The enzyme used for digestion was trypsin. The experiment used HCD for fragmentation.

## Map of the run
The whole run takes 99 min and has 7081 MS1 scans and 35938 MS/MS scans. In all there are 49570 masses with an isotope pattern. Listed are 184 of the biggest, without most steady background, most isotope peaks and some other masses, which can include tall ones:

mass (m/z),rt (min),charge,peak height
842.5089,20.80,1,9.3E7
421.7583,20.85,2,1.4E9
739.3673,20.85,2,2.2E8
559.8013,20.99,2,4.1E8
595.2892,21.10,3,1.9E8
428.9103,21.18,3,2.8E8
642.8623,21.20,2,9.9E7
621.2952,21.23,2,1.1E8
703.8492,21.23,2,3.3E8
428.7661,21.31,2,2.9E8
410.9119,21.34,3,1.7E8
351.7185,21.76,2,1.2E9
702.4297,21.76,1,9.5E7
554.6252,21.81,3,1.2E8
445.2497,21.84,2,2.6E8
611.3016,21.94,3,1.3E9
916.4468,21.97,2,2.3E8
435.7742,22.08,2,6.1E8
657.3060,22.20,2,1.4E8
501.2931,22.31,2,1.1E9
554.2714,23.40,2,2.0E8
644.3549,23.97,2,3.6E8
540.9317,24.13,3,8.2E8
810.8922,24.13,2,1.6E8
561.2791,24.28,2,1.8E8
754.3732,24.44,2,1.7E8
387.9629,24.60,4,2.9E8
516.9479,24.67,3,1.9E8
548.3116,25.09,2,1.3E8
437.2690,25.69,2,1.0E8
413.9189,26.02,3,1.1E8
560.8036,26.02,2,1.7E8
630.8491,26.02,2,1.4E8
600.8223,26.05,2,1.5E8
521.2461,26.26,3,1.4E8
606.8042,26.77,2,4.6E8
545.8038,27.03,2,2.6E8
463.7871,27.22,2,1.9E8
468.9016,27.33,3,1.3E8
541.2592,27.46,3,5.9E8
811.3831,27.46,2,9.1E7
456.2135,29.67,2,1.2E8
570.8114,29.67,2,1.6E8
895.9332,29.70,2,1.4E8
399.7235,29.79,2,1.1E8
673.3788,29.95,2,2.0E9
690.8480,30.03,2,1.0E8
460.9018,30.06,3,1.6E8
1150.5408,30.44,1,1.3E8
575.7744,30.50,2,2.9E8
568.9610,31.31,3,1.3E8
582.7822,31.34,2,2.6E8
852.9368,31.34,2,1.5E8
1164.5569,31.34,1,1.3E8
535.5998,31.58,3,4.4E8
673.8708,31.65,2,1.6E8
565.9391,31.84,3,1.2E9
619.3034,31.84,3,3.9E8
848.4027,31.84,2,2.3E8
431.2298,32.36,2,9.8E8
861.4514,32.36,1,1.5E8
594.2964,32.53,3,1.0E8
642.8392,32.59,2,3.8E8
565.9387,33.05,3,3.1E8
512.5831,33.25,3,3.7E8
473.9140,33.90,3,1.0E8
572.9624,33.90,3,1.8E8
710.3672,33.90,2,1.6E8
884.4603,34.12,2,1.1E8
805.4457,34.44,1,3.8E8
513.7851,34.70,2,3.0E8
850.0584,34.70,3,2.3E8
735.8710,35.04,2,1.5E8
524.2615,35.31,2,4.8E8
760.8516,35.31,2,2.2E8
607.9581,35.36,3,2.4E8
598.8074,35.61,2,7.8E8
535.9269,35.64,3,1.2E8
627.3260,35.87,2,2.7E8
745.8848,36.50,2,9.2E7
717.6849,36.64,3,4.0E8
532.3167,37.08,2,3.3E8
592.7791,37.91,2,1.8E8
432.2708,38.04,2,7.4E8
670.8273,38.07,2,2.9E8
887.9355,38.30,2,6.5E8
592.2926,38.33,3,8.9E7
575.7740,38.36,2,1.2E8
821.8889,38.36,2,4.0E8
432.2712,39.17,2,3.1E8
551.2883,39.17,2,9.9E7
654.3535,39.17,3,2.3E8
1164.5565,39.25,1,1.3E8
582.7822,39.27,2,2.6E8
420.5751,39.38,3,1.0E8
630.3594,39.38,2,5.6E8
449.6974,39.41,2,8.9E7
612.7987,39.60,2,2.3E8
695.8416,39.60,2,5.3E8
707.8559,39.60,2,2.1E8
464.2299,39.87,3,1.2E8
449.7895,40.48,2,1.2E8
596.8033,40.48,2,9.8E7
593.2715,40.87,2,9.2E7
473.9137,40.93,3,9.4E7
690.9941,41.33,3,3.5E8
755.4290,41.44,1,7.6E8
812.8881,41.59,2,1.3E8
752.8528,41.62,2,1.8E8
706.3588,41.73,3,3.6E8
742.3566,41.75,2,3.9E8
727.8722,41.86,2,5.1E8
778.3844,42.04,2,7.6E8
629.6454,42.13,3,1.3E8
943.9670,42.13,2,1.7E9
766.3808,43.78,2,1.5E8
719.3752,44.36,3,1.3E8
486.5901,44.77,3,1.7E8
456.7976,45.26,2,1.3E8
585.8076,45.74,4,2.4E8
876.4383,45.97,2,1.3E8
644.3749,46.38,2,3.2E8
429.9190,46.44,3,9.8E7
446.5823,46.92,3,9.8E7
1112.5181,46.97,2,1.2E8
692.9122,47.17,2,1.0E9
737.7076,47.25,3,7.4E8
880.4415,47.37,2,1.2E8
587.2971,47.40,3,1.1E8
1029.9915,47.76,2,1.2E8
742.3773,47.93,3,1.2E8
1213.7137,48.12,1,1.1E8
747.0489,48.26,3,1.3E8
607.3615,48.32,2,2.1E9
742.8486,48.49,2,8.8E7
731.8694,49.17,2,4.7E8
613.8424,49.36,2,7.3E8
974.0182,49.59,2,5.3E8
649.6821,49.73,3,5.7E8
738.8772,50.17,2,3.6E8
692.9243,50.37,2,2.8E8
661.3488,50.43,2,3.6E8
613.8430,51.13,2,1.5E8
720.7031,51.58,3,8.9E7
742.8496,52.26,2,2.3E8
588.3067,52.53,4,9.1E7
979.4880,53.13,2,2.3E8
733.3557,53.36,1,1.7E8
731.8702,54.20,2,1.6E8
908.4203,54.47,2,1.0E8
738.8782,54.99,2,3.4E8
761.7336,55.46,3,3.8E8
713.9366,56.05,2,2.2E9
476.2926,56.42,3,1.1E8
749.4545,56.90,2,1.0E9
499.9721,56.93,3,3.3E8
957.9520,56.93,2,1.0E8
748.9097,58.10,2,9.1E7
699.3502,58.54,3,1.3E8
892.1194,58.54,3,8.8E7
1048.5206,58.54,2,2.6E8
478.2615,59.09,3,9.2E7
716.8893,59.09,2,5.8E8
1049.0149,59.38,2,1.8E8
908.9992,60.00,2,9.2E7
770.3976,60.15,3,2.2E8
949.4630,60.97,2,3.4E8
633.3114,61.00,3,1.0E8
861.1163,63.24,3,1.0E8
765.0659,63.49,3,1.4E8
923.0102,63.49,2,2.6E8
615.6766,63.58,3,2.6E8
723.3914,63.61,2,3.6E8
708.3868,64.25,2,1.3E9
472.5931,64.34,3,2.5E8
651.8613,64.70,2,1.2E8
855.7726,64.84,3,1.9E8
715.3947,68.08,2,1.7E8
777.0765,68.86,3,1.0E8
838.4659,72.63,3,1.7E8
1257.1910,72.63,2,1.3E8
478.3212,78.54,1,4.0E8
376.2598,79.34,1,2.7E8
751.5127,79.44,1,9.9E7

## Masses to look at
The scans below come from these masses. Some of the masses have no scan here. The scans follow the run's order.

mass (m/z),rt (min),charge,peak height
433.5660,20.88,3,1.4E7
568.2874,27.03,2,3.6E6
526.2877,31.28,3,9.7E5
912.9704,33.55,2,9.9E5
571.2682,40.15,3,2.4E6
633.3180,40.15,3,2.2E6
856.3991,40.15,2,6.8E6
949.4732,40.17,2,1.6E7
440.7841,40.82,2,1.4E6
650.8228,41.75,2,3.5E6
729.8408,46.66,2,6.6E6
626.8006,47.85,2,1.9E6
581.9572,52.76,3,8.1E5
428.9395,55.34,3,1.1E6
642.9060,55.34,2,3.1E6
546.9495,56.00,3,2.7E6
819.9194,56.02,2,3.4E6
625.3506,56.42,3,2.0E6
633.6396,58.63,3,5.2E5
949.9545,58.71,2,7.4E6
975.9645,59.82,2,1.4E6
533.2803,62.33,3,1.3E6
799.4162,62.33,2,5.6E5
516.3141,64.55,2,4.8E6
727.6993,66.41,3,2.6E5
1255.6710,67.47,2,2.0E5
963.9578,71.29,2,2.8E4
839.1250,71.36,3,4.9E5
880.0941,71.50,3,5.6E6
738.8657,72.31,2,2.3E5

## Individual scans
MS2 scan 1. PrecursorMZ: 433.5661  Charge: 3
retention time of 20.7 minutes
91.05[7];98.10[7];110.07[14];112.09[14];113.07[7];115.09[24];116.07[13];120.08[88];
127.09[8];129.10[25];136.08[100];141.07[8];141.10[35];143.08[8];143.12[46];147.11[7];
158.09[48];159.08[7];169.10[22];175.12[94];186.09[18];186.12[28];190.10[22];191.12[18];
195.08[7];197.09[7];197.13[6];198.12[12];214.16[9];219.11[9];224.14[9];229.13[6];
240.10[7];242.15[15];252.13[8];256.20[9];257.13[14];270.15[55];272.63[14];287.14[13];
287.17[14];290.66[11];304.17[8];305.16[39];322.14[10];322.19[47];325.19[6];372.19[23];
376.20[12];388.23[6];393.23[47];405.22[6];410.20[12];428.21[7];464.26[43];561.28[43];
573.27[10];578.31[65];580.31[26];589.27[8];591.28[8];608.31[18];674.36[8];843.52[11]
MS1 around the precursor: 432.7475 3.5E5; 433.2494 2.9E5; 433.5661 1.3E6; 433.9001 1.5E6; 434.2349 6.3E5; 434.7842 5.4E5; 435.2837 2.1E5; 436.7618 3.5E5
Interpreted peaks: 175.12 is y1; 322.19 is y2; 393.23 is y3; 464.26 is y4; 578.31 is y5; 159.08 is b1; 287.17 is b2; 608.31 is b5; 158.09 is y1-NH3; 305.16 is y2-NH3; 376.20 is y3-NH3; 561.28 is y5-NH3; 674.36 is y6-NH3; 270.15 is b2-NH3; 428.21 is b4-NH3; 591.28 is b5-NH3; 580.31 is a5; 115.09 is internal AA-CO; 143.08 is internal AA; 186.09 is internal NA; 191.12 is internal AF-CO; 219.11 is internal AF; 257.13 is internal NAA; 322.14 is internal TGY; 112.09 is immonium R-NH3; 120.08 is immonium F; 136.08 is immonium Y
Assignment: [Carbamidomethyl]-TKTGYINAAFR (low) or TK[Carbamidomethyl]TGYINAAFR (very low)

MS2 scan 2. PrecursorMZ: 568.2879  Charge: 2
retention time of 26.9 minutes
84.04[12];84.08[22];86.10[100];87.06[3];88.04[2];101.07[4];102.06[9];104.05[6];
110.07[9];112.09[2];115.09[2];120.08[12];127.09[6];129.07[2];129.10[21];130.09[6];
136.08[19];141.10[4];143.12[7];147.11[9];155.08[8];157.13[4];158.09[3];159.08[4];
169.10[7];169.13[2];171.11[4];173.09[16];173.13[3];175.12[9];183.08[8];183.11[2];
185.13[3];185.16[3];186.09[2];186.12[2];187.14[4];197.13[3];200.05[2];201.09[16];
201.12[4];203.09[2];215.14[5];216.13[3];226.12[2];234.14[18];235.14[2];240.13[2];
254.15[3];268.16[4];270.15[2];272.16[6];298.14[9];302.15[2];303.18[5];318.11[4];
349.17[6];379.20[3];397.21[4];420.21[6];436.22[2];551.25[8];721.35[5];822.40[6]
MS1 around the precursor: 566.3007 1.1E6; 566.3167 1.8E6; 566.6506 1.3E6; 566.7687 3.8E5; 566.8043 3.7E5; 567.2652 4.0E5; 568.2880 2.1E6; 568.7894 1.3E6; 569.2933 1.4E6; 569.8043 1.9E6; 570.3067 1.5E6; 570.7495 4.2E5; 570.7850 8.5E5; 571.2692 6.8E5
Interpreted peaks: 147.11 is y1; 234.14 is y2; 349.17 is y3; 420.21 is y4; 551.25 is y5; 721.35 is y7; 822.40 is y8; 201.09 is b2; 129.10 is y1-H2O; 130.09 is y1-NH3; 216.13 is y2-H2O; 183.08 is b2-H2O; 397.21 is b4-H2O; 102.06 is a1; 173.09 is a2; 143.12 is internal GI-CO; 157.13 is internal AI-CO; 159.08 is internal TG; 171.11 is internal GI; 185.13 is internal AI; 187.14 is internal IT-CO; 197.13 is internal IT-H2O; 203.09 is internal MA; 215.14 is internal IT; 254.15 is internal ITG-H2O; 272.16 is internal ITG; 302.15 is internal GIM; 318.11 is internal MAD; 84.04 is immonium E-H2O; 84.08 is immonium K-NH3; 86.10 is immonium L/I; 88.04 is immonium D; 104.05 is immonium M
Assignment: EAITGIMADSK (very high)

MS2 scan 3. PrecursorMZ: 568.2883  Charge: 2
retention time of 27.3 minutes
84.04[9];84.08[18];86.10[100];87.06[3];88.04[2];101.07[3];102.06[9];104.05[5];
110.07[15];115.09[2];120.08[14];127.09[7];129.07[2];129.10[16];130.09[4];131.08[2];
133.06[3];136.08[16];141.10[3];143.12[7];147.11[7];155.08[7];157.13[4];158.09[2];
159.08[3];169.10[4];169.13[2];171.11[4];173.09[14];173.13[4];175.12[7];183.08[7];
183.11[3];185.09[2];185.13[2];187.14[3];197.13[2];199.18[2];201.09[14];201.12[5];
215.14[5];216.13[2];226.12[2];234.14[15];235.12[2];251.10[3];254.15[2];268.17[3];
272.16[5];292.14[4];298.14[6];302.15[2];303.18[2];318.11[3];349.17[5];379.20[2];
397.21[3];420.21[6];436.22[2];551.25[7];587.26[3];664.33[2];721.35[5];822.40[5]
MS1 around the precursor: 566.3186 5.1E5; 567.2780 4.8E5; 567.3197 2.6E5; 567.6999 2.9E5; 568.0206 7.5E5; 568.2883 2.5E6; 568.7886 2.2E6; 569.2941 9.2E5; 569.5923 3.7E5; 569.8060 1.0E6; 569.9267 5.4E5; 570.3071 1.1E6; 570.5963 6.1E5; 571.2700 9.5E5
The same precursor as scan 2 and at about the same time. Recurring here: scan 2's b2, y1, y2, y3, y4, y5, y7 and y8.
Interpreted peaks: 147.11 is y1; 234.14 is y2; 349.17 is y3; 420.21 is y4; 551.25 is y5; 664.33 is y6; 721.35 is y7; 822.40 is y8; 201.09 is b2; 129.10 is y1-H2O; 130.09 is y1-NH3; 216.13 is y2-H2O; 183.08 is b2-H2O; 397.21 is b4-H2O; 102.06 is a1; 173.09 is a2; 131.08 is internal TG-CO; 143.12 is internal GI-CO; 157.13 is internal AI-CO; 159.08 is internal TG; 171.11 is internal GI; 185.13 is internal AI; 187.14 is internal IT-CO; 197.13 is internal IT-H2O; 215.14 is internal IT; 254.15 is internal ITG-H2O; 272.16 is internal ITG; 302.15 is internal GIM; 318.11 is internal MAD; 84.04 is immonium E-H2O; 84.08 is immonium K-NH3; 86.10 is immonium L/I; 88.04 is immonium D; 104.05 is immonium M
Assignment: EAITGIMADSK (very high)

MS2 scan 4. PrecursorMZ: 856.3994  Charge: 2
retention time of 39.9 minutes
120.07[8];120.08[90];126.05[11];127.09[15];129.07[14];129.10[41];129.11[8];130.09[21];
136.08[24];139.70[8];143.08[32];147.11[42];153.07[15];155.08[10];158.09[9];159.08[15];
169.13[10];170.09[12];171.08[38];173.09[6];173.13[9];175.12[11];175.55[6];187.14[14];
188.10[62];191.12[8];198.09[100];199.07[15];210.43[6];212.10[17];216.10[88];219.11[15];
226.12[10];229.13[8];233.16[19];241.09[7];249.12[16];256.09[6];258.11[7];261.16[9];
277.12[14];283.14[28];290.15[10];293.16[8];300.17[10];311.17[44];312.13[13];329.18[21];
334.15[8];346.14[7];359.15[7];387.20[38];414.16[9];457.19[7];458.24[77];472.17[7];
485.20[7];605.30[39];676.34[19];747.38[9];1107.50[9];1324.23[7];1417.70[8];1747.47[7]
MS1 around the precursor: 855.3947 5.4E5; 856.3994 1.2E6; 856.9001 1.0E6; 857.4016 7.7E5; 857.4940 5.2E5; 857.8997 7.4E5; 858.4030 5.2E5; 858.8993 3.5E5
Interpreted peaks: 147.11 is y1; 300.17 is y2; 387.20 is y3; 458.24 is y4; 676.34 is y6; 747.38 is y7; 216.10 is b2; 329.18 is b3; 605.30 is b5; 1107.50 is b11; 129.10 is y1-H2O; 130.09 is y1-NH3; 283.14 is y2-NH3; 198.09 is b2-H2O; 199.07 is b2-NH3; 311.17 is b3-H2O; 188.10 is a2; 143.08 is internal AA; 159.08 is internal GT; 191.12 is internal AF-CO; 219.11 is internal AF; 233.16 is internal IF-CO; 241.09 is internal SH[Oxidation]; 249.12 is internal FE-CO; 258.11 is internal DAA; 261.16 is internal IF; 277.12 is internal FE; 290.15 is internal AAF; 312.13 is internal ASH[Oxidation]; 359.15 is internal TDAA; 120.08 is immonium F
Assignment: NTIFESGTDAAFASH[Oxidation]K (high)

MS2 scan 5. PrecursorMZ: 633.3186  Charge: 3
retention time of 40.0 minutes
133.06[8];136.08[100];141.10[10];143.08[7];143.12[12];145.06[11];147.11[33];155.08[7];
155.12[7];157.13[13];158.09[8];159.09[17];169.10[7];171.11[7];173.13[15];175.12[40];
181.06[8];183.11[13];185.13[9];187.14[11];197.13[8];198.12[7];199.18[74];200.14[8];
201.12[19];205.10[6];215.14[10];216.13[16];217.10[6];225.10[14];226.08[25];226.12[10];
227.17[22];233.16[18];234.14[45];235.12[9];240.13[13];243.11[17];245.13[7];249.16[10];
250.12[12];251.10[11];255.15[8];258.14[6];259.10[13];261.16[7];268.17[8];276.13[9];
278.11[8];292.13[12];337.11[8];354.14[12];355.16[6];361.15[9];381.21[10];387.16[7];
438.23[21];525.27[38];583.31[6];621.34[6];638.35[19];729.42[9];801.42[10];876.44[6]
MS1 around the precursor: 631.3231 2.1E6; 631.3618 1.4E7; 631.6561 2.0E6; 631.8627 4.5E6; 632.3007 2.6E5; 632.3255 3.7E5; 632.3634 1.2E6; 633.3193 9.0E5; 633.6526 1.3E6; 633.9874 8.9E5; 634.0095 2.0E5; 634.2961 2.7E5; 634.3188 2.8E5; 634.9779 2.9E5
Interpreted peaks: 147.11 is y1; 234.14 is y2; 381.21 is y3; 438.23 is y4; 525.27 is y5; 638.35 is y6; 801.42 is y7; 227.17 is b2; 216.13 is y2-H2O; 199.18 is a2; 145.06 is internal SG; 173.13 is internal LS-CO; 183.11 is internal LS-H2O; 201.12 is internal LS; 205.10 is internal GF; 240.13 is internal LSG-H2O; 243.11 is internal NQ; 250.12 is internal NY-CO; 258.14 is internal LSG; 259.10 is internal SGN; 278.11 is internal NY; 387.16 is internal SGNQ; 136.08 is immonium Y
Assignment: LLSGNQNQQNYLSGFSK (very high)

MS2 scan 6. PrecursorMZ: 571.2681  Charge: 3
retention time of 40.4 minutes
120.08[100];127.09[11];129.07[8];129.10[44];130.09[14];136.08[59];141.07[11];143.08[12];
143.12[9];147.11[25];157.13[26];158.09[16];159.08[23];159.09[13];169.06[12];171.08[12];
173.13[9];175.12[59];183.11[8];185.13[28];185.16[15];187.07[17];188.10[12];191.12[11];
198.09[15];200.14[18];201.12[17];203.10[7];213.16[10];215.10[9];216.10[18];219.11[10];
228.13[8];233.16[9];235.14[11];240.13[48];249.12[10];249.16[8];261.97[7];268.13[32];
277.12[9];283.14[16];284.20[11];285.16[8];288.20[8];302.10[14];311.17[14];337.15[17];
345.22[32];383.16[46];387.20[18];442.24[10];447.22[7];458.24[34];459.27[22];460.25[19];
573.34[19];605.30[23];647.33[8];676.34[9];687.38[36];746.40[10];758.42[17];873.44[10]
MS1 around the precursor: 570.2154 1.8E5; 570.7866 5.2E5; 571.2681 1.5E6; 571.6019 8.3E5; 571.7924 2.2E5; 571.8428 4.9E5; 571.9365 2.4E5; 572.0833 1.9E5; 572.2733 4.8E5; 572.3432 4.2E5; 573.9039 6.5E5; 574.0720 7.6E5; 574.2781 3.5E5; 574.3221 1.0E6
Interpreted peaks: 147.11 is y1; 387.20 is y3; 458.24 is y4; 676.34 is y6; 216.10 is b2; 129.10 is y1-H2O; 130.09 is y1-NH3; 283.14 is y2-NH3; 198.09 is b2-H2O; 311.17 is b3-H2O; 188.10 is a2; 120.08 is immonium F
Assignment: NTIFESGTDAAFASH[Oxidation]K (low)

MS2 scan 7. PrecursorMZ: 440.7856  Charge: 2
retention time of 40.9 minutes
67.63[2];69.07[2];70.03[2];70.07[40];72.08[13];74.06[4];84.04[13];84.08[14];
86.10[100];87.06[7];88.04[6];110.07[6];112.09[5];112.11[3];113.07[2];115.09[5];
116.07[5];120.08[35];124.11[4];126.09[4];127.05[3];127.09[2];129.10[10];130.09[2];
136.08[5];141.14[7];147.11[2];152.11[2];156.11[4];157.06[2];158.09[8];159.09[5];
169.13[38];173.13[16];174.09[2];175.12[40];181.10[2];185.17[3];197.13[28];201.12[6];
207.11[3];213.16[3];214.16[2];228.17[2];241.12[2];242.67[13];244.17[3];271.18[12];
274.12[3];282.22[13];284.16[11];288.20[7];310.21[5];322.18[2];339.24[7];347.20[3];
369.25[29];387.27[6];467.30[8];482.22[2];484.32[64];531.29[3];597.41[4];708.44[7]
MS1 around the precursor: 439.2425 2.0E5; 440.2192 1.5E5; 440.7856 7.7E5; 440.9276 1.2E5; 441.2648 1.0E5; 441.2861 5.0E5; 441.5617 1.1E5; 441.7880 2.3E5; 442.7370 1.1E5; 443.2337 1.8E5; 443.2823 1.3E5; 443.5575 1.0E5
Interpreted peaks: 175.12 is y1; 288.20 is y2; 387.27 is y3; 484.32 is y4; 242.67 is y4²⁺; 597.41 is y5; 197.13 is b2; 284.16 is b3; 158.09 is y1-NH3; 271.18 is y2-NH3; 467.30 is y4-NH3; 169.13 is a2; 173.13 is internal IS-CO; 185.17 is internal VL-CO; 201.12 is internal IS; 213.16 is internal VL; 310.21 is internal LPV; 70.07 is immonium P; 72.08 is immonium V; 86.10 is immonium L/I; 112.09 is immonium R-NH3
Assignment: T[Dehydrated]ISLPVLR (high)

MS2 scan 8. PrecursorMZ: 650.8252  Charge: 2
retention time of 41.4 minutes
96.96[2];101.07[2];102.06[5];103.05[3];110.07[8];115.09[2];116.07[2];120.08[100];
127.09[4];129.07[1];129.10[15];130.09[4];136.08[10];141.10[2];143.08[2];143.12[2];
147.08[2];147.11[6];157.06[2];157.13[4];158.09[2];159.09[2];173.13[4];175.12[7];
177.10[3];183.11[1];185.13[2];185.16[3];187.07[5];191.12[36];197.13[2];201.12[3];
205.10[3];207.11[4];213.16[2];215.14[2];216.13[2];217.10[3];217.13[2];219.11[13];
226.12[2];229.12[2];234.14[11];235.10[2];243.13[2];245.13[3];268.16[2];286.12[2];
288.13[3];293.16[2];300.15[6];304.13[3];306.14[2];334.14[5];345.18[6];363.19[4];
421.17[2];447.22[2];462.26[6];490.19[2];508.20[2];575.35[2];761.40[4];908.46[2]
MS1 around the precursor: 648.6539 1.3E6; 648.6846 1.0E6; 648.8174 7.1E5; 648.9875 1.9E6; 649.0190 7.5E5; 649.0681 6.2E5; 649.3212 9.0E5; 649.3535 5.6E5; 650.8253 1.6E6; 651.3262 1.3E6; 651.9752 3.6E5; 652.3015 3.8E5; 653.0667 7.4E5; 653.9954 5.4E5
Interpreted peaks: 147.11 is y1; 234.14 is y2; 363.19 is y3; 462.26 is y4; 761.40 is y7; 219.11 is b2; 306.14 is b3; 129.10 is y1-H2O; 130.09 is y1-NH3; 216.13 is y2-H2O; 345.18 is y3-H2O; 288.13 is b3-H2O; 191.12 is a2; 177.10 is internal FG-CO; 185.16 is internal IV-CO; 187.07 is internal GE; 201.12 is internal VE-CO; 205.10 is internal FG; 213.16 is internal IV; 215.14 is internal EI-CO; 229.12 is internal VE; 243.13 is internal EI; 300.15 is internal GEI; 334.14 is internal FGE; 421.17 is internal SFGE; 447.22 is internal FGEI; 102.06 is immonium E; 120.08 is immonium F
Assignment: AFSSFGEIVESK (very high)

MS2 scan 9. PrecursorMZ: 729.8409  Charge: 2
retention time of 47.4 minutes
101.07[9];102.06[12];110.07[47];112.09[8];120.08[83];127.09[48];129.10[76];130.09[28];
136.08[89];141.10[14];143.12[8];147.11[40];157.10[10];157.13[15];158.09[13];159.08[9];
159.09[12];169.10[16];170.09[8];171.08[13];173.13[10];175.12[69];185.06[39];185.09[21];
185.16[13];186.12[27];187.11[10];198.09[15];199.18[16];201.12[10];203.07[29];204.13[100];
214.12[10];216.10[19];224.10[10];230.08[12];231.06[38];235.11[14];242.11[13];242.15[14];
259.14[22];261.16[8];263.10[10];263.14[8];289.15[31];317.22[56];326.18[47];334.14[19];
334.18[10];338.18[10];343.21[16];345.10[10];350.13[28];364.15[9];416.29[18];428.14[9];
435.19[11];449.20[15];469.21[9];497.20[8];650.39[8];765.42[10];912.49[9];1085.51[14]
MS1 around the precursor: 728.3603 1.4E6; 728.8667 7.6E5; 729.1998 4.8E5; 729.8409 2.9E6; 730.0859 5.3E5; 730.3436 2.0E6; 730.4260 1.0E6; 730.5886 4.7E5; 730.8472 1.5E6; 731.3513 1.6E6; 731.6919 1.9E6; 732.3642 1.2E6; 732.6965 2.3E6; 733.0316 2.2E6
Interpreted peaks: 147.11 is y1; 204.13 is y2; 317.22 is y3; 416.29 is y4; 650.39 is y6; 765.42 is y7; 912.49 is y8; 231.06 is b2; 345.10 is b3; 129.10 is y1-H2O; 130.09 is y1-NH3; 186.12 is y2-H2O; 187.11 is y2-NH3; 428.14 is b4-H2O; 203.07 is a2; 334.14 is internal FDA; 334.18 is internal AYV; 350.13 is internal DAY; 364.15 is internal TFD; 435.19 is internal TFDA; 449.20 is internal DAYV; 497.20 is internal FDAY; 120.08 is immonium F; 136.08 is immonium Y
Assignment: DDNTTFDAYVIGK (very high)

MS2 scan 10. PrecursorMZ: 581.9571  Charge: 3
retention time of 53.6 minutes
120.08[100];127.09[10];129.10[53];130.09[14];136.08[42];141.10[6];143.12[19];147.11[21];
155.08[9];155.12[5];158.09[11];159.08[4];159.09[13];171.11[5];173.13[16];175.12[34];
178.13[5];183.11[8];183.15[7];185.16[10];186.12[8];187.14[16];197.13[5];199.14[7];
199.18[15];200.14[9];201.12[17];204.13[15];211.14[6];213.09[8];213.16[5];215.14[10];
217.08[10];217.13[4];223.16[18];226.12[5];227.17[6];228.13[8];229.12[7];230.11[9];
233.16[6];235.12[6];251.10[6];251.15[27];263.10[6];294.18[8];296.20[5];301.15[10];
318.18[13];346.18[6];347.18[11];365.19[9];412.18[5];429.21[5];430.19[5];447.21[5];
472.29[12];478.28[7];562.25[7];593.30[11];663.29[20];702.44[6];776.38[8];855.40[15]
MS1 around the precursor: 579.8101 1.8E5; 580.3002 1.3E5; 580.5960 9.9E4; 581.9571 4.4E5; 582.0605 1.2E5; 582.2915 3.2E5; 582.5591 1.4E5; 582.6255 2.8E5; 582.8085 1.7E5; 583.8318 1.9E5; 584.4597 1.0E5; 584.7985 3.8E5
Interpreted peaks: 147.11 is y1; 204.13 is y2; 318.18 is y3; 447.21 is y4; 562.25 is y5; 663.29 is y6; 776.38 is y7; 251.15 is b2; 365.19 is b3; 478.28 is b4; 593.30 is b5; 855.40 is b7; 129.10 is y1-H2O; 130.09 is y1-NH3; 186.12 is y2-H2O; 301.15 is y3-NH3; 429.21 is y4-H2O; 430.19 is y4-NH3; 347.18 is b3-H2O; 223.16 is a2; 187.14 is internal IT-CO; 197.13 is internal IT-H2O; 199.18 is internal LI-CO; 200.14 is internal LN-CO; 201.12 is internal LD-CO; 215.14 is internal IT; 217.08 is internal TD; 227.17 is internal LI; 228.13 is internal LN; 229.12 is internal LD; 263.10 is internal DF; 120.08 is immonium F
Assignment: HLNLDFDLITDENGK (very high)

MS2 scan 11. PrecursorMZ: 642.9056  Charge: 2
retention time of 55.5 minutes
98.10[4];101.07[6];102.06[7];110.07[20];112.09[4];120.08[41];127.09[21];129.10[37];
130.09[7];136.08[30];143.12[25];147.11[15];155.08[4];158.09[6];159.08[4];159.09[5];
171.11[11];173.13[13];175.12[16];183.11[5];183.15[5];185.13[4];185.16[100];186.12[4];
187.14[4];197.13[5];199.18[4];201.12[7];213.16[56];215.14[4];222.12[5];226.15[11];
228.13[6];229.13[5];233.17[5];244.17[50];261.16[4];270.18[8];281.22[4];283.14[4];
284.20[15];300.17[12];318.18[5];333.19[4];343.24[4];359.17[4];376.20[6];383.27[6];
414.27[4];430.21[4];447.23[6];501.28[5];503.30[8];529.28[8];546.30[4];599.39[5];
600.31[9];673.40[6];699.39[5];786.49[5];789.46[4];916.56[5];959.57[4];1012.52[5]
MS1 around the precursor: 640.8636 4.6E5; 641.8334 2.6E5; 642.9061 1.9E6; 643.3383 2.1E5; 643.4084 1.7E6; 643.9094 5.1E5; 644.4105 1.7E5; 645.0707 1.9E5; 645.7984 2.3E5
Interpreted peaks: 147.11 is y1; 244.17 is y2; 414.27 is y4; 789.46 is y7; 959.57 is y9; 213.16 is b2; 383.27 is b4; 129.10 is y1-H2O; 130.09 is y1-NH3; 226.15 is y2-H2O; 185.16 is a2; 143.12 is internal IG-CO; 171.11 is internal IG; 197.13 is internal VP; 233.17 is internal LF-CO; 261.16 is internal LF; 270.18 is internal VIG; 284.20 is internal IGL; 300.17 is internal GK[Carbamyl]A; 318.18 is internal GLF; 376.20 is internal FGK[Carbamyl]; 447.23 is internal FGK[Carbamyl]A; 120.08 is immonium F
Assignment: IVIGLFGK[Carbamyl]AVPK (high)

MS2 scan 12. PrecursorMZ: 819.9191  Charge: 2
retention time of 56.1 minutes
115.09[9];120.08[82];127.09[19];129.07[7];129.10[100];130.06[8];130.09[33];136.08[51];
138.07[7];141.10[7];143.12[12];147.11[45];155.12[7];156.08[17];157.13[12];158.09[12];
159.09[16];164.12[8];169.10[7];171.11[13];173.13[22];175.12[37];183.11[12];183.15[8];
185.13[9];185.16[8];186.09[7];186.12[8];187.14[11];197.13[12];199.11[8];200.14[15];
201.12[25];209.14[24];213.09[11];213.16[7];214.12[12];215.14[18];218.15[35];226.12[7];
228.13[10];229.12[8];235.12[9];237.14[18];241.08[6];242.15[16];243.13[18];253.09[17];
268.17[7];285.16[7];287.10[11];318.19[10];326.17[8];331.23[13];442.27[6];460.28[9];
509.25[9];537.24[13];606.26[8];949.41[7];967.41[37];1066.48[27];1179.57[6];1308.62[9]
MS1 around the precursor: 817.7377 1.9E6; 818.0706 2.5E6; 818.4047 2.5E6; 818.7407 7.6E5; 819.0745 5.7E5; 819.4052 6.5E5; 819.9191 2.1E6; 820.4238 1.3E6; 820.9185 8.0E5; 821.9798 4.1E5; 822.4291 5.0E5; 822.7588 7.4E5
Interpreted peaks: 147.11 is y1; 218.15 is y2; 331.23 is y3; 460.28 is y4; 253.09 is b2; 537.24 is b5; 967.41 is b9; 1066.48 is b10; 1179.57 is b11; 1308.62 is b12; 129.10 is y1-H2O; 130.09 is y1-NH3; 200.14 is y2-H2O; 201.12 is y2-NH3; 442.27 is y4-H2O; 606.26 is b6-H2O; 949.41 is b9-H2O; 509.25 is a5; 285.16 is internal GNI; 287.10 is internal N[Deamidated]GN
Assignment: HN[Deamidated]GNISLDDVIEIAK (very high)

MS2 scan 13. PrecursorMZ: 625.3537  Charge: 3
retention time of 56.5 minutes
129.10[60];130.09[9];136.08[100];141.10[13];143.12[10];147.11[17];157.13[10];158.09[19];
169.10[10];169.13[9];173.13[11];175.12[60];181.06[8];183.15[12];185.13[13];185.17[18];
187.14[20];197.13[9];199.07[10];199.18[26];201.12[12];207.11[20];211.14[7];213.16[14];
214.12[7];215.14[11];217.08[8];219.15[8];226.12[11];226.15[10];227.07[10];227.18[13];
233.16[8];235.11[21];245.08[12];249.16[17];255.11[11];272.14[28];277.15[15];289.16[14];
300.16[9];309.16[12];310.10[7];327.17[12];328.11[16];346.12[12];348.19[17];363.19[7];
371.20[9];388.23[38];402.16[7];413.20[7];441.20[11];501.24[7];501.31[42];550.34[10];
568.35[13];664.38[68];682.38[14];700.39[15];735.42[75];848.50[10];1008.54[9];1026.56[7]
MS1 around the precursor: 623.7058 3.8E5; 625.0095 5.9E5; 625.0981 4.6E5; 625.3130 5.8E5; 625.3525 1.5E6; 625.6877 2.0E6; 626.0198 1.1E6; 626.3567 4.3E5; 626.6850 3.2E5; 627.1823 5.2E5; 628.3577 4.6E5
Interpreted peaks: 175.12 is y1; 289.16 is y2; 388.23 is y3; 501.31 is y4; 664.38 is y5; 735.42 is y6; 848.50 is y7; 245.08 is b2; 346.12 is b3; 700.39 is b6; 158.09 is y1-NH3; 272.14 is y2-NH3; 371.20 is y3-NH3; 227.07 is b2-H2O; 328.11 is b3-H2O; 441.20 is b4-H2O; 682.38 is b6-H2O; 1008.54 is b10-H2O; 217.08 is a2; 141.10 is internal PA-CO; 157.13 is internal IA-CO; 169.10 is internal PA; 183.15 is internal LP-CO; 185.13 is internal IA; 185.17 is internal LV-CO; 187.14 is internal TI-CO; 197.13 is internal TI-H2O; 207.11 is internal AY-CO; 211.14 is internal LP; 213.16 is internal LV; 214.12 is internal VN; 215.14 is internal TI; 226.12 is internal PAG; 235.11 is internal AY; 249.16 is internal YL-CO; 277.15 is internal YL; 327.17 is internal PAGT; 348.19 is internal IAY; 136.08 is immonium Y
Assignment: EDTIKLPAGTIAYLVNR (very high)

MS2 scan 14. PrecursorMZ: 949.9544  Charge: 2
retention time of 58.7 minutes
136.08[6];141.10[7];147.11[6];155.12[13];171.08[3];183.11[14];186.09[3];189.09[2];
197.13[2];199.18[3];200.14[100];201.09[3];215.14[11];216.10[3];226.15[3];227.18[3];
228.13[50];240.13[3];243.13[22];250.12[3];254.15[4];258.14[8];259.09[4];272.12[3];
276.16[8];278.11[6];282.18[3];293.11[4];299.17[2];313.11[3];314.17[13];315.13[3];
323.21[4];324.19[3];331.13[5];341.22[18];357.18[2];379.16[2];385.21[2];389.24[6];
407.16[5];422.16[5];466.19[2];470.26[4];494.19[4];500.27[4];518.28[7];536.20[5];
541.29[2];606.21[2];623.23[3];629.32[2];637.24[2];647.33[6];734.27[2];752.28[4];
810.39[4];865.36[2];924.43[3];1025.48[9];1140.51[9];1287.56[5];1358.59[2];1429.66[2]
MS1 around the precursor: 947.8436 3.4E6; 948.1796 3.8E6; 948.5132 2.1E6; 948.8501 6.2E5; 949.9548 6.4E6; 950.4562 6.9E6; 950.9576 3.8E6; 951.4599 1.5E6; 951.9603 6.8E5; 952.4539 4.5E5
Interpreted peaks: 147.11 is y1; 276.16 is y2; 389.24 is y3; 518.28 is y4; 647.33 is y5; 810.39 is y6; 1140.51 is y9; 1287.56 is y10; 1429.66 is y12; 228.13 is b2; 341.22 is b3; 470.26 is b4; 541.29 is b5; 258.14 is y2-H2O; 500.27 is y4-H2O; 629.32 is y5-H2O; 323.21 is b3-H2O; 324.19 is b3-NH3; 200.14 is a2; 199.18 is internal IL-CO; 201.09 is internal EA; 215.14 is internal LE-CO; 216.10 is internal NT; 227.18 is internal IL; 243.13 is internal LE; 259.09 is internal EE; 272.12 is internal EAA; 293.11 is internal YE; 313.11 is internal NTD-H2O; 314.17 is internal LEA; 331.13 is internal NTD; 385.21 is internal LEAA; 422.16 is internal YEE; 494.19 is internal NTDY; 136.08 is immonium Y
Assignment: NILEAAFNTDYEEIEK (very high)

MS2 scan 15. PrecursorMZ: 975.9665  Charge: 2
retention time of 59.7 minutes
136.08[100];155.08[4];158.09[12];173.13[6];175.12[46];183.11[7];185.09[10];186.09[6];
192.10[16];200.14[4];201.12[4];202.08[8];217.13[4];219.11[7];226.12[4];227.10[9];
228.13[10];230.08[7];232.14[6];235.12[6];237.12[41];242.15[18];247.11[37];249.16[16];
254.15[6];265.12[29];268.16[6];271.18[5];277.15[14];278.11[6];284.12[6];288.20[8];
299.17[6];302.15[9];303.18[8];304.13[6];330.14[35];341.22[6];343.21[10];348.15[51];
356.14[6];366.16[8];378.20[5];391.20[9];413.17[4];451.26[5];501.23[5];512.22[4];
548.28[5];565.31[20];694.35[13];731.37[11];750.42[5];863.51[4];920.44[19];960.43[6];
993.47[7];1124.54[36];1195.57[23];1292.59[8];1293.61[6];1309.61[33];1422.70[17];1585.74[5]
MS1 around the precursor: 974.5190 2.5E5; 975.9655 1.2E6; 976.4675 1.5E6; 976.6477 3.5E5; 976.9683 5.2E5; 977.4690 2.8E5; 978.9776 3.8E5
Interpreted peaks: 175.12 is y1; 288.20 is y2; 451.26 is y3; 565.31 is y4; 694.35 is y5; 920.44 is y7; 1124.54 is y9; 1195.57 is y10; 1309.61 is y11; 1422.70 is y12; 265.12 is b2; 366.16 is b3; 158.09 is y1-NH3; 271.18 is y2-NH3; 548.28 is y4-NH3; 960.43 is y8-NH3; 1292.59 is y11-NH3; 247.11 is b2-H2O; 348.15 is b3-H2O; 237.12 is a2; 155.08 is internal GP; 186.09 is internal NA; 200.14 is internal LN-CO; 219.11 is internal AF; 227.10 is internal PE; 228.13 is internal LN; 249.16 is internal YL-CO; 277.15 is internal YL; 278.11 is internal NY; 284.12 is internal GPE; 299.17 is internal LNA; 302.15 is internal FGP; 356.14 is internal PEE; 378.20 is internal TYL; 391.20 is internal YLN; 413.17 is internal GPEE; 136.08 is immonium Y
Assignment: YTTYLNAFGPEENYLR (very high)

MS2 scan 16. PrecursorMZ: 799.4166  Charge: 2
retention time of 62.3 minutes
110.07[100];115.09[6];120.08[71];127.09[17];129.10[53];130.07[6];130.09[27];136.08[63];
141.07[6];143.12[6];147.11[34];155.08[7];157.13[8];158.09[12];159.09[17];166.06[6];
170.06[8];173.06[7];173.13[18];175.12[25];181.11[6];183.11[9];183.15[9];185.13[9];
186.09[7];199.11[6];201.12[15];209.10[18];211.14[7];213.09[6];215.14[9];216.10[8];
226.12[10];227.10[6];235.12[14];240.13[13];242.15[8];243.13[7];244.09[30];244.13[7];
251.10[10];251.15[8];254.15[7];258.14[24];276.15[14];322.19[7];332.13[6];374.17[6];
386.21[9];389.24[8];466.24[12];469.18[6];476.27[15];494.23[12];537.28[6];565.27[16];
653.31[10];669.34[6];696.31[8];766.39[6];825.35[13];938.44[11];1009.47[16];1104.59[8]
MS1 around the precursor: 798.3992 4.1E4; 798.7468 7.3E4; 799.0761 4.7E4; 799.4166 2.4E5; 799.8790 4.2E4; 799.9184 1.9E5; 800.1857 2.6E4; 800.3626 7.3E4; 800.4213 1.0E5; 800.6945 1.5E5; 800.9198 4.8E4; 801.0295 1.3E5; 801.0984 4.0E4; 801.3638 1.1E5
Interpreted peaks: 147.11 is y1; 276.15 is y2; 389.24 is y3; 476.27 is y4; 1104.59 is y10; 173.06 is b2; 244.09 is b3; 494.23 is b5; 565.27 is b6; 696.31 is b7; 825.35 is b8; 938.44 is b9; 1009.47 is b10; 129.10 is y1-H2O; 130.09 is y1-NH3; 258.14 is y2-H2O; 216.10 is a3; 466.24 is a5; 537.28 is a6; 322.19 is internal ALH; 332.13 is internal AME; 374.17 is internal MEL; 469.18 is internal HAME; 110.07 is immonium H
Assignment: GDALHAMELALSLEK (very high)

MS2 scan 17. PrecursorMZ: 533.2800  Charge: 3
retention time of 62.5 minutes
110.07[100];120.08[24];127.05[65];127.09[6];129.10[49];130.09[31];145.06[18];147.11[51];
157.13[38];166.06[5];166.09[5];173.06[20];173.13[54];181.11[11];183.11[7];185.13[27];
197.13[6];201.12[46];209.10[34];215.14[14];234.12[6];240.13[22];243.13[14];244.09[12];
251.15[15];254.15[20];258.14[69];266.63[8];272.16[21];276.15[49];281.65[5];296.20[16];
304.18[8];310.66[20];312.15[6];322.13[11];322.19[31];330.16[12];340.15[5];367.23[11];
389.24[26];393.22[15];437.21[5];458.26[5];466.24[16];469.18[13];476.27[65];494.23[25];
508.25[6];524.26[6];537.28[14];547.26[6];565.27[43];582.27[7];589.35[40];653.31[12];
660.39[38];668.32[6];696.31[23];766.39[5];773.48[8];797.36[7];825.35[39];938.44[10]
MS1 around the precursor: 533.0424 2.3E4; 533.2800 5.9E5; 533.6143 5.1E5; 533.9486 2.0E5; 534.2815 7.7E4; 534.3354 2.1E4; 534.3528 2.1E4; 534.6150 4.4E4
The same neutral mass as scan 16, in a different charge state and at about the same time. Shared peaks include that scan's b6, b7, b8, b9, y1, y2, y3 and y4.
Interpreted peaks: 147.11 is y1; 276.15 is y2; 389.24 is y3; 476.27 is y4; 589.35 is y5; 660.39 is y6; 773.48 is y7; 173.06 is b2; 244.09 is b3; 494.23 is b5; 565.27 is b6; 696.31 is b7; 825.35 is b8; 938.44 is b9; 129.10 is y1-H2O; 130.09 is y1-NH3; 258.14 is y2-H2O; 458.26 is y4-H2O; 322.19 is y6-NH3²⁺; 547.26 is b6-H2O; 145.06 is a2; 466.24 is a5; 537.28 is a6; 668.32 is a7; 797.36 is a8; 157.13 is internal AL-CO; 173.13 is internal LS-CO; 181.11 is internal HA-CO; 183.11 is internal LS-H2O; 185.13 is internal AL; 201.12 is internal LS; 209.10 is internal HA; 215.14 is internal EL-CO; 243.13 is internal EL; 251.15 is internal LH; 254.15 is internal ALS-H2O; 272.16 is internal ALS; 312.15 is internal SLE-H2O; 330.16 is internal SLE; 393.22 is internal ALHA; 437.21 is internal DALH; 469.18 is internal HAME; 110.07 is immonium H
Assignment: GDALHAMELALSLEK (very high)

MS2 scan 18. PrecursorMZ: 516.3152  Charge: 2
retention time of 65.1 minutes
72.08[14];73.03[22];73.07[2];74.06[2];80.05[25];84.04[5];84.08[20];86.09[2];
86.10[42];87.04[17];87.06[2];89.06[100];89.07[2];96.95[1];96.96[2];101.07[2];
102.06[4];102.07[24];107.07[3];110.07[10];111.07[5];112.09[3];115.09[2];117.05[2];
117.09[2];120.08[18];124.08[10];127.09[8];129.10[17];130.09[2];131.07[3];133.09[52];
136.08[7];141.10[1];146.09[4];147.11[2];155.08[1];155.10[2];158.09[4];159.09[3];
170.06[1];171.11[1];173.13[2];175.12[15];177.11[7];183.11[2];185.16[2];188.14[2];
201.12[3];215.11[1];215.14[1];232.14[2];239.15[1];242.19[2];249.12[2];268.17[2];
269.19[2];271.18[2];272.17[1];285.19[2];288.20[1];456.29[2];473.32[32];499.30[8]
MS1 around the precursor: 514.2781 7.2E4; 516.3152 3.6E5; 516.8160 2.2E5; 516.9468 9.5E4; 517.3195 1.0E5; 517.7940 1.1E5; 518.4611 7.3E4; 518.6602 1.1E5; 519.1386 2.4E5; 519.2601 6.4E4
Interpreted peaks: no assignments
Assignment: not identified

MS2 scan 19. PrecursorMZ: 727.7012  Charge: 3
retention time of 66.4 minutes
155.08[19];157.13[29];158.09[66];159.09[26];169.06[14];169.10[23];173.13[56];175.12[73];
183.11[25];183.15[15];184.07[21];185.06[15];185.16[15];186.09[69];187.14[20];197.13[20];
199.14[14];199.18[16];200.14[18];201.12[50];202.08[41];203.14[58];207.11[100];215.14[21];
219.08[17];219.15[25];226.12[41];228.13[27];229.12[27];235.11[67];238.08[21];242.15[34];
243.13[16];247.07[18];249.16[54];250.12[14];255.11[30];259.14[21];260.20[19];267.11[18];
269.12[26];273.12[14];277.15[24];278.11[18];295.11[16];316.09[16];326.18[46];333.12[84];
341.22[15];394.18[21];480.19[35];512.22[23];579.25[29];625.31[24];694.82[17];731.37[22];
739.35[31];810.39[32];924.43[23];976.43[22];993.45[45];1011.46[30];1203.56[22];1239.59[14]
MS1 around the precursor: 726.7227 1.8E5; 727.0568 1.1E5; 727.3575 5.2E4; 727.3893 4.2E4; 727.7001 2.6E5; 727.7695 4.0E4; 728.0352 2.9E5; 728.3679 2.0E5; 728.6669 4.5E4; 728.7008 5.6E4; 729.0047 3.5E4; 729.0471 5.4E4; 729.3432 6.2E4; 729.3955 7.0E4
Interpreted peaks: 203.14 is y2; 186.09 is b2; 333.12 is b3; 480.19 is b4; 579.25 is b5; 976.43 is b8; 1203.56 is b10; 694.82 is b12²⁺; 169.06 is b2-NH3; 269.12 is b3-CH4SO; 316.09 is b3-NH3; 158.09 is a2; 255.11 is internal ANS-H2O; 273.12 is internal ANS; 394.18 is internal M[Oxidation]FV; 512.22 is internal PHYN; 625.31 is internal PHYNL; 739.35 is internal PHYNLN
Assignment: NAM[Oxidation]FVPHYNLNANSIIYAL (low) or NAM[Oxidation]FVPHYNLNANSILYAL (low)

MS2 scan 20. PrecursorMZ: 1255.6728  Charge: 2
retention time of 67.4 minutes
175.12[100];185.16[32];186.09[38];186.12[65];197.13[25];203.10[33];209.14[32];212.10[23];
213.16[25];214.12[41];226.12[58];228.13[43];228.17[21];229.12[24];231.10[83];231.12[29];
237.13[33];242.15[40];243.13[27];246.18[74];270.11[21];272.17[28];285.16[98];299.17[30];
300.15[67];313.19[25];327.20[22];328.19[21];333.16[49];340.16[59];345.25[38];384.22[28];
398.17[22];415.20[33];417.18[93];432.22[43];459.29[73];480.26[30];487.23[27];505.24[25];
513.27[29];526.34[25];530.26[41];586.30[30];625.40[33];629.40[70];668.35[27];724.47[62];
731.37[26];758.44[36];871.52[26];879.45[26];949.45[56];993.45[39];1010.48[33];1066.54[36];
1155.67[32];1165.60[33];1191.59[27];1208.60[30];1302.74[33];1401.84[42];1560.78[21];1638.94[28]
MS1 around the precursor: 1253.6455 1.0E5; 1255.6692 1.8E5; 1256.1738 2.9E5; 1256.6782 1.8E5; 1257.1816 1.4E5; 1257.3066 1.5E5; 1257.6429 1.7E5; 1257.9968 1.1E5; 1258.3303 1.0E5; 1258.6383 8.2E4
Interpreted peaks: 246.18 is y2; 345.25 is y3; 459.29 is y4; 629.40 is y6; 758.44 is y7; 871.52 is y8; 1155.67 is y11; 1302.74 is y12; 231.10 is b2; 417.18 is b3; 530.26 is b4; 1010.48 is b8; 1208.60 is b10; 228.17 is y2-H2O; 993.45 is b8-NH3; 1191.59 is b10-NH3; 203.10 is a2; 285.16 is internal GQV; 313.19 is internal NVV; 327.20 is internal LNV; 333.16 is internal FGQ; 384.22 is internal GLNV; 415.20 is internal WLD; 432.22 is internal VFGQ
Assignment: TEWLDGK[Carbamyl]HVVFGQVIEGLNVVK (low)

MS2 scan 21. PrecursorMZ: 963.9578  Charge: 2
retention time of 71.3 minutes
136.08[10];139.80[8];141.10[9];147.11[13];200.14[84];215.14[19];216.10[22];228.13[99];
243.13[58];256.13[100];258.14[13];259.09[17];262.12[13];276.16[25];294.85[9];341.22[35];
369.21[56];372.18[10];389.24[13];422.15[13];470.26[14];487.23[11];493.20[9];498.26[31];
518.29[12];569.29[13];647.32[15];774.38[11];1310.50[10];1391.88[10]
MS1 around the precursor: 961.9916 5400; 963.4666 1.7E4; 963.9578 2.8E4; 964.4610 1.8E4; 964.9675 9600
Compared with scan 14, this peptide measures about 28.01 Da heavier. Shared peaks include that scan's y1, y2, y3, y4 and y5. Shifted by that mass: scan 14's b4 to 498.26, b5 to 569.29.
Interpreted peaks: 147.11 is y1; 276.16 is y2; 389.24 is y3; 518.29 is y4; 647.32 is y5; 256.13 is b2; 369.21 is b3; 498.26 is b4; 569.29 is b5; 258.14 is y2-H2O; 228.13 is a2; 341.22 is a3; 215.14 is internal LE-CO; 216.10 is internal NT; 243.13 is internal LE; 259.09 is internal EE; 262.12 is internal FN; 372.18 is internal EEI; 422.15 is internal YEE; 136.08 is immonium Y
Assignment: [Formyl]-NILEAAFNTDYEEIEK (high)

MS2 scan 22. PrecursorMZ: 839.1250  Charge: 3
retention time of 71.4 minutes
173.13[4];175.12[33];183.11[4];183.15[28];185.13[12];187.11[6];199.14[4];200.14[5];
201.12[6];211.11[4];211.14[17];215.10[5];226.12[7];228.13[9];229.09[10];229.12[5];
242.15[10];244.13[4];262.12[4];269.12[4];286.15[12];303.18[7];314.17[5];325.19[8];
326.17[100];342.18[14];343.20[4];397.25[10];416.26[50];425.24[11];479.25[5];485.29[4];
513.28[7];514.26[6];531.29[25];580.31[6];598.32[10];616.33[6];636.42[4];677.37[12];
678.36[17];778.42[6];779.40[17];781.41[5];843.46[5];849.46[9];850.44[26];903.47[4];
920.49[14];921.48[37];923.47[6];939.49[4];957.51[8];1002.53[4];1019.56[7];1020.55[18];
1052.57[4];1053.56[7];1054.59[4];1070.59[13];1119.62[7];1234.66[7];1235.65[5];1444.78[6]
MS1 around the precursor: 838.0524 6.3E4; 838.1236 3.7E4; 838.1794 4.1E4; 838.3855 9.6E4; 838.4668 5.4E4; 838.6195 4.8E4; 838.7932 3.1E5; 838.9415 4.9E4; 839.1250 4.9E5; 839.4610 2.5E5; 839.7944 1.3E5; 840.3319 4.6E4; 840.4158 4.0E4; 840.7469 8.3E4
Interpreted peaks: 175.12 is y1; 531.29 is y4; 678.36 is y5; 779.40 is y6; 850.44 is y7; 921.48 is y8; 1020.55 is y9; 1119.62 is y10; 1444.78 is y13; 185.13 is b2; 242.15 is b3; 343.20 is b4; 616.33 is b7; 843.46 is b9; 286.15 is y2-H2O; 513.28 is y4-H2O; 514.26 is y4-NH3; 903.47 is y8-H2O; 1002.53 is y9-H2O; 325.19 is b4-H2O; 598.32 is b7-H2O; 1053.56 is b11-H2O; 226.12 is internal AAT-H2O; 244.13 is internal AAT; 326.17 is internal DLP; 425.24 is internal PLDV
Assignment: LAGTSSVINDLPLDVVAATFNLER (high)

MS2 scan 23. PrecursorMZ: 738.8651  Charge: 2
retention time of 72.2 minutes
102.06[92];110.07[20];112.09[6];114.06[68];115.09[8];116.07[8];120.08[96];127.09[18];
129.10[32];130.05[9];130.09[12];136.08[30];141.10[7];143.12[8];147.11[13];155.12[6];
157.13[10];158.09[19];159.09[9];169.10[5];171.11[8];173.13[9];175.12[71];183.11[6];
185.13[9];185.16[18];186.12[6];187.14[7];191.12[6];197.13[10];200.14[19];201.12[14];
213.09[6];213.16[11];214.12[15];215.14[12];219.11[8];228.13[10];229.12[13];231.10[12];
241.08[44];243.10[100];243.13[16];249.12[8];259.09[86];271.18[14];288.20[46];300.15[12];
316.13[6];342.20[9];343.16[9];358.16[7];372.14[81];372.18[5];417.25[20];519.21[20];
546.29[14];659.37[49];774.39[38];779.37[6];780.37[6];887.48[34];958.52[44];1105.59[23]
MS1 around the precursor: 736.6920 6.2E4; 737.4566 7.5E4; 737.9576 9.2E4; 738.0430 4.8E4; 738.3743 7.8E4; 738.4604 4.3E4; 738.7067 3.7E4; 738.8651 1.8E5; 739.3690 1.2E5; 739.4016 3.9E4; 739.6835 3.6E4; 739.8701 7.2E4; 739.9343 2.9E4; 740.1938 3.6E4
Interpreted peaks: 175.12 is y1; 288.20 is y2; 417.25 is y3; 546.29 is y4; 659.37 is y5; 774.39 is y6; 887.48 is y7; 958.52 is y8; 1105.59 is y9; 114.06 is b1; 243.10 is b2; 372.14 is b3; 519.21 is b4; 158.09 is y1-NH3; 271.18 is y2-NH3; 157.13 is internal AL-CO; 185.13 is internal AL; 191.12 is internal FA-CO; 201.12 is internal LD-CO; 215.14 is internal LE-CO; 219.11 is internal FA; 229.12 is internal LD; 231.10 is internal EE-CO; 241.08 is internal EE-H2O; 243.13 is internal LE; 259.09 is internal EE; 300.15 is internal ALD; 342.20 is internal LDL; 358.16 is internal DLE; 372.18 is internal LEE; 102.06 is immonium E; 112.09 is immonium R-NH3; 120.08 is immonium F
Assignment: [Acetyl]-AEEFALDLEELR (very high)

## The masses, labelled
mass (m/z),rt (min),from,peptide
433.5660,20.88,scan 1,[Carbamidomethyl]-TKTGYINAAFR (site uncertain)
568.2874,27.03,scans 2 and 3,EAITGIMADSK
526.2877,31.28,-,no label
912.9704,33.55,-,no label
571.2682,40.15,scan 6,NTIFESGTDAAFASH[Oxidation]K (only a guess)
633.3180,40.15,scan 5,LLSGNQNQQNYLSGFSK
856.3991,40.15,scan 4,NTIFESGTDAAFASH[Oxidation]K
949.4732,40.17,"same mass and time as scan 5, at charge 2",LLSGNQNQQNYLSGFSK
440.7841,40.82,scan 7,T[Dehydrated]ISLPVLR
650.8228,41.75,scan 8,AFSSFGEIVESK
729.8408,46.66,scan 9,DDNTTFDAYVIGK
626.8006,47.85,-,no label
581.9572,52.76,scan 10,HLNLDFDLITDENGK
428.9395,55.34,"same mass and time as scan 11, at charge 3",IVIGLFGK[Carbamyl]AVPK
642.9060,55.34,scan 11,IVIGLFGK[Carbamyl]AVPK
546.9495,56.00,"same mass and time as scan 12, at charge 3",HN[Deamidated]GNISLDDVIEIAK
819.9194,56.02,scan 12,HN[Deamidated]GNISLDDVIEIAK
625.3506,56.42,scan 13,EDTIKLPAGTIAYLVNR
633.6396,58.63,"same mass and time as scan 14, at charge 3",NILEAAFNTDYEEIEK
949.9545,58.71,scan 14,NILEAAFNTDYEEIEK
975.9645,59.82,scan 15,YTTYLNAFGPEENYLR
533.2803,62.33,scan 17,GDALHAMELALSLEK
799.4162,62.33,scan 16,GDALHAMELALSLEK
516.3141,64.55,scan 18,no label
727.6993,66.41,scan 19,NAM[Oxidation]FVPHYNLNANSIIYAL (I or L uncertain)
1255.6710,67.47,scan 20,TEWLDGK[Carbamyl]HVVFGQVIEGLNVVK (only a guess)
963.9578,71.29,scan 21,[Formyl]-NILEAAFNTDYEEIEK
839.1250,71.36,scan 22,LAGTSSVINDLPLDVVAATFNLER
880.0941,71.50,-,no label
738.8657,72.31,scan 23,[Acetyl]-AEEFALDLEELR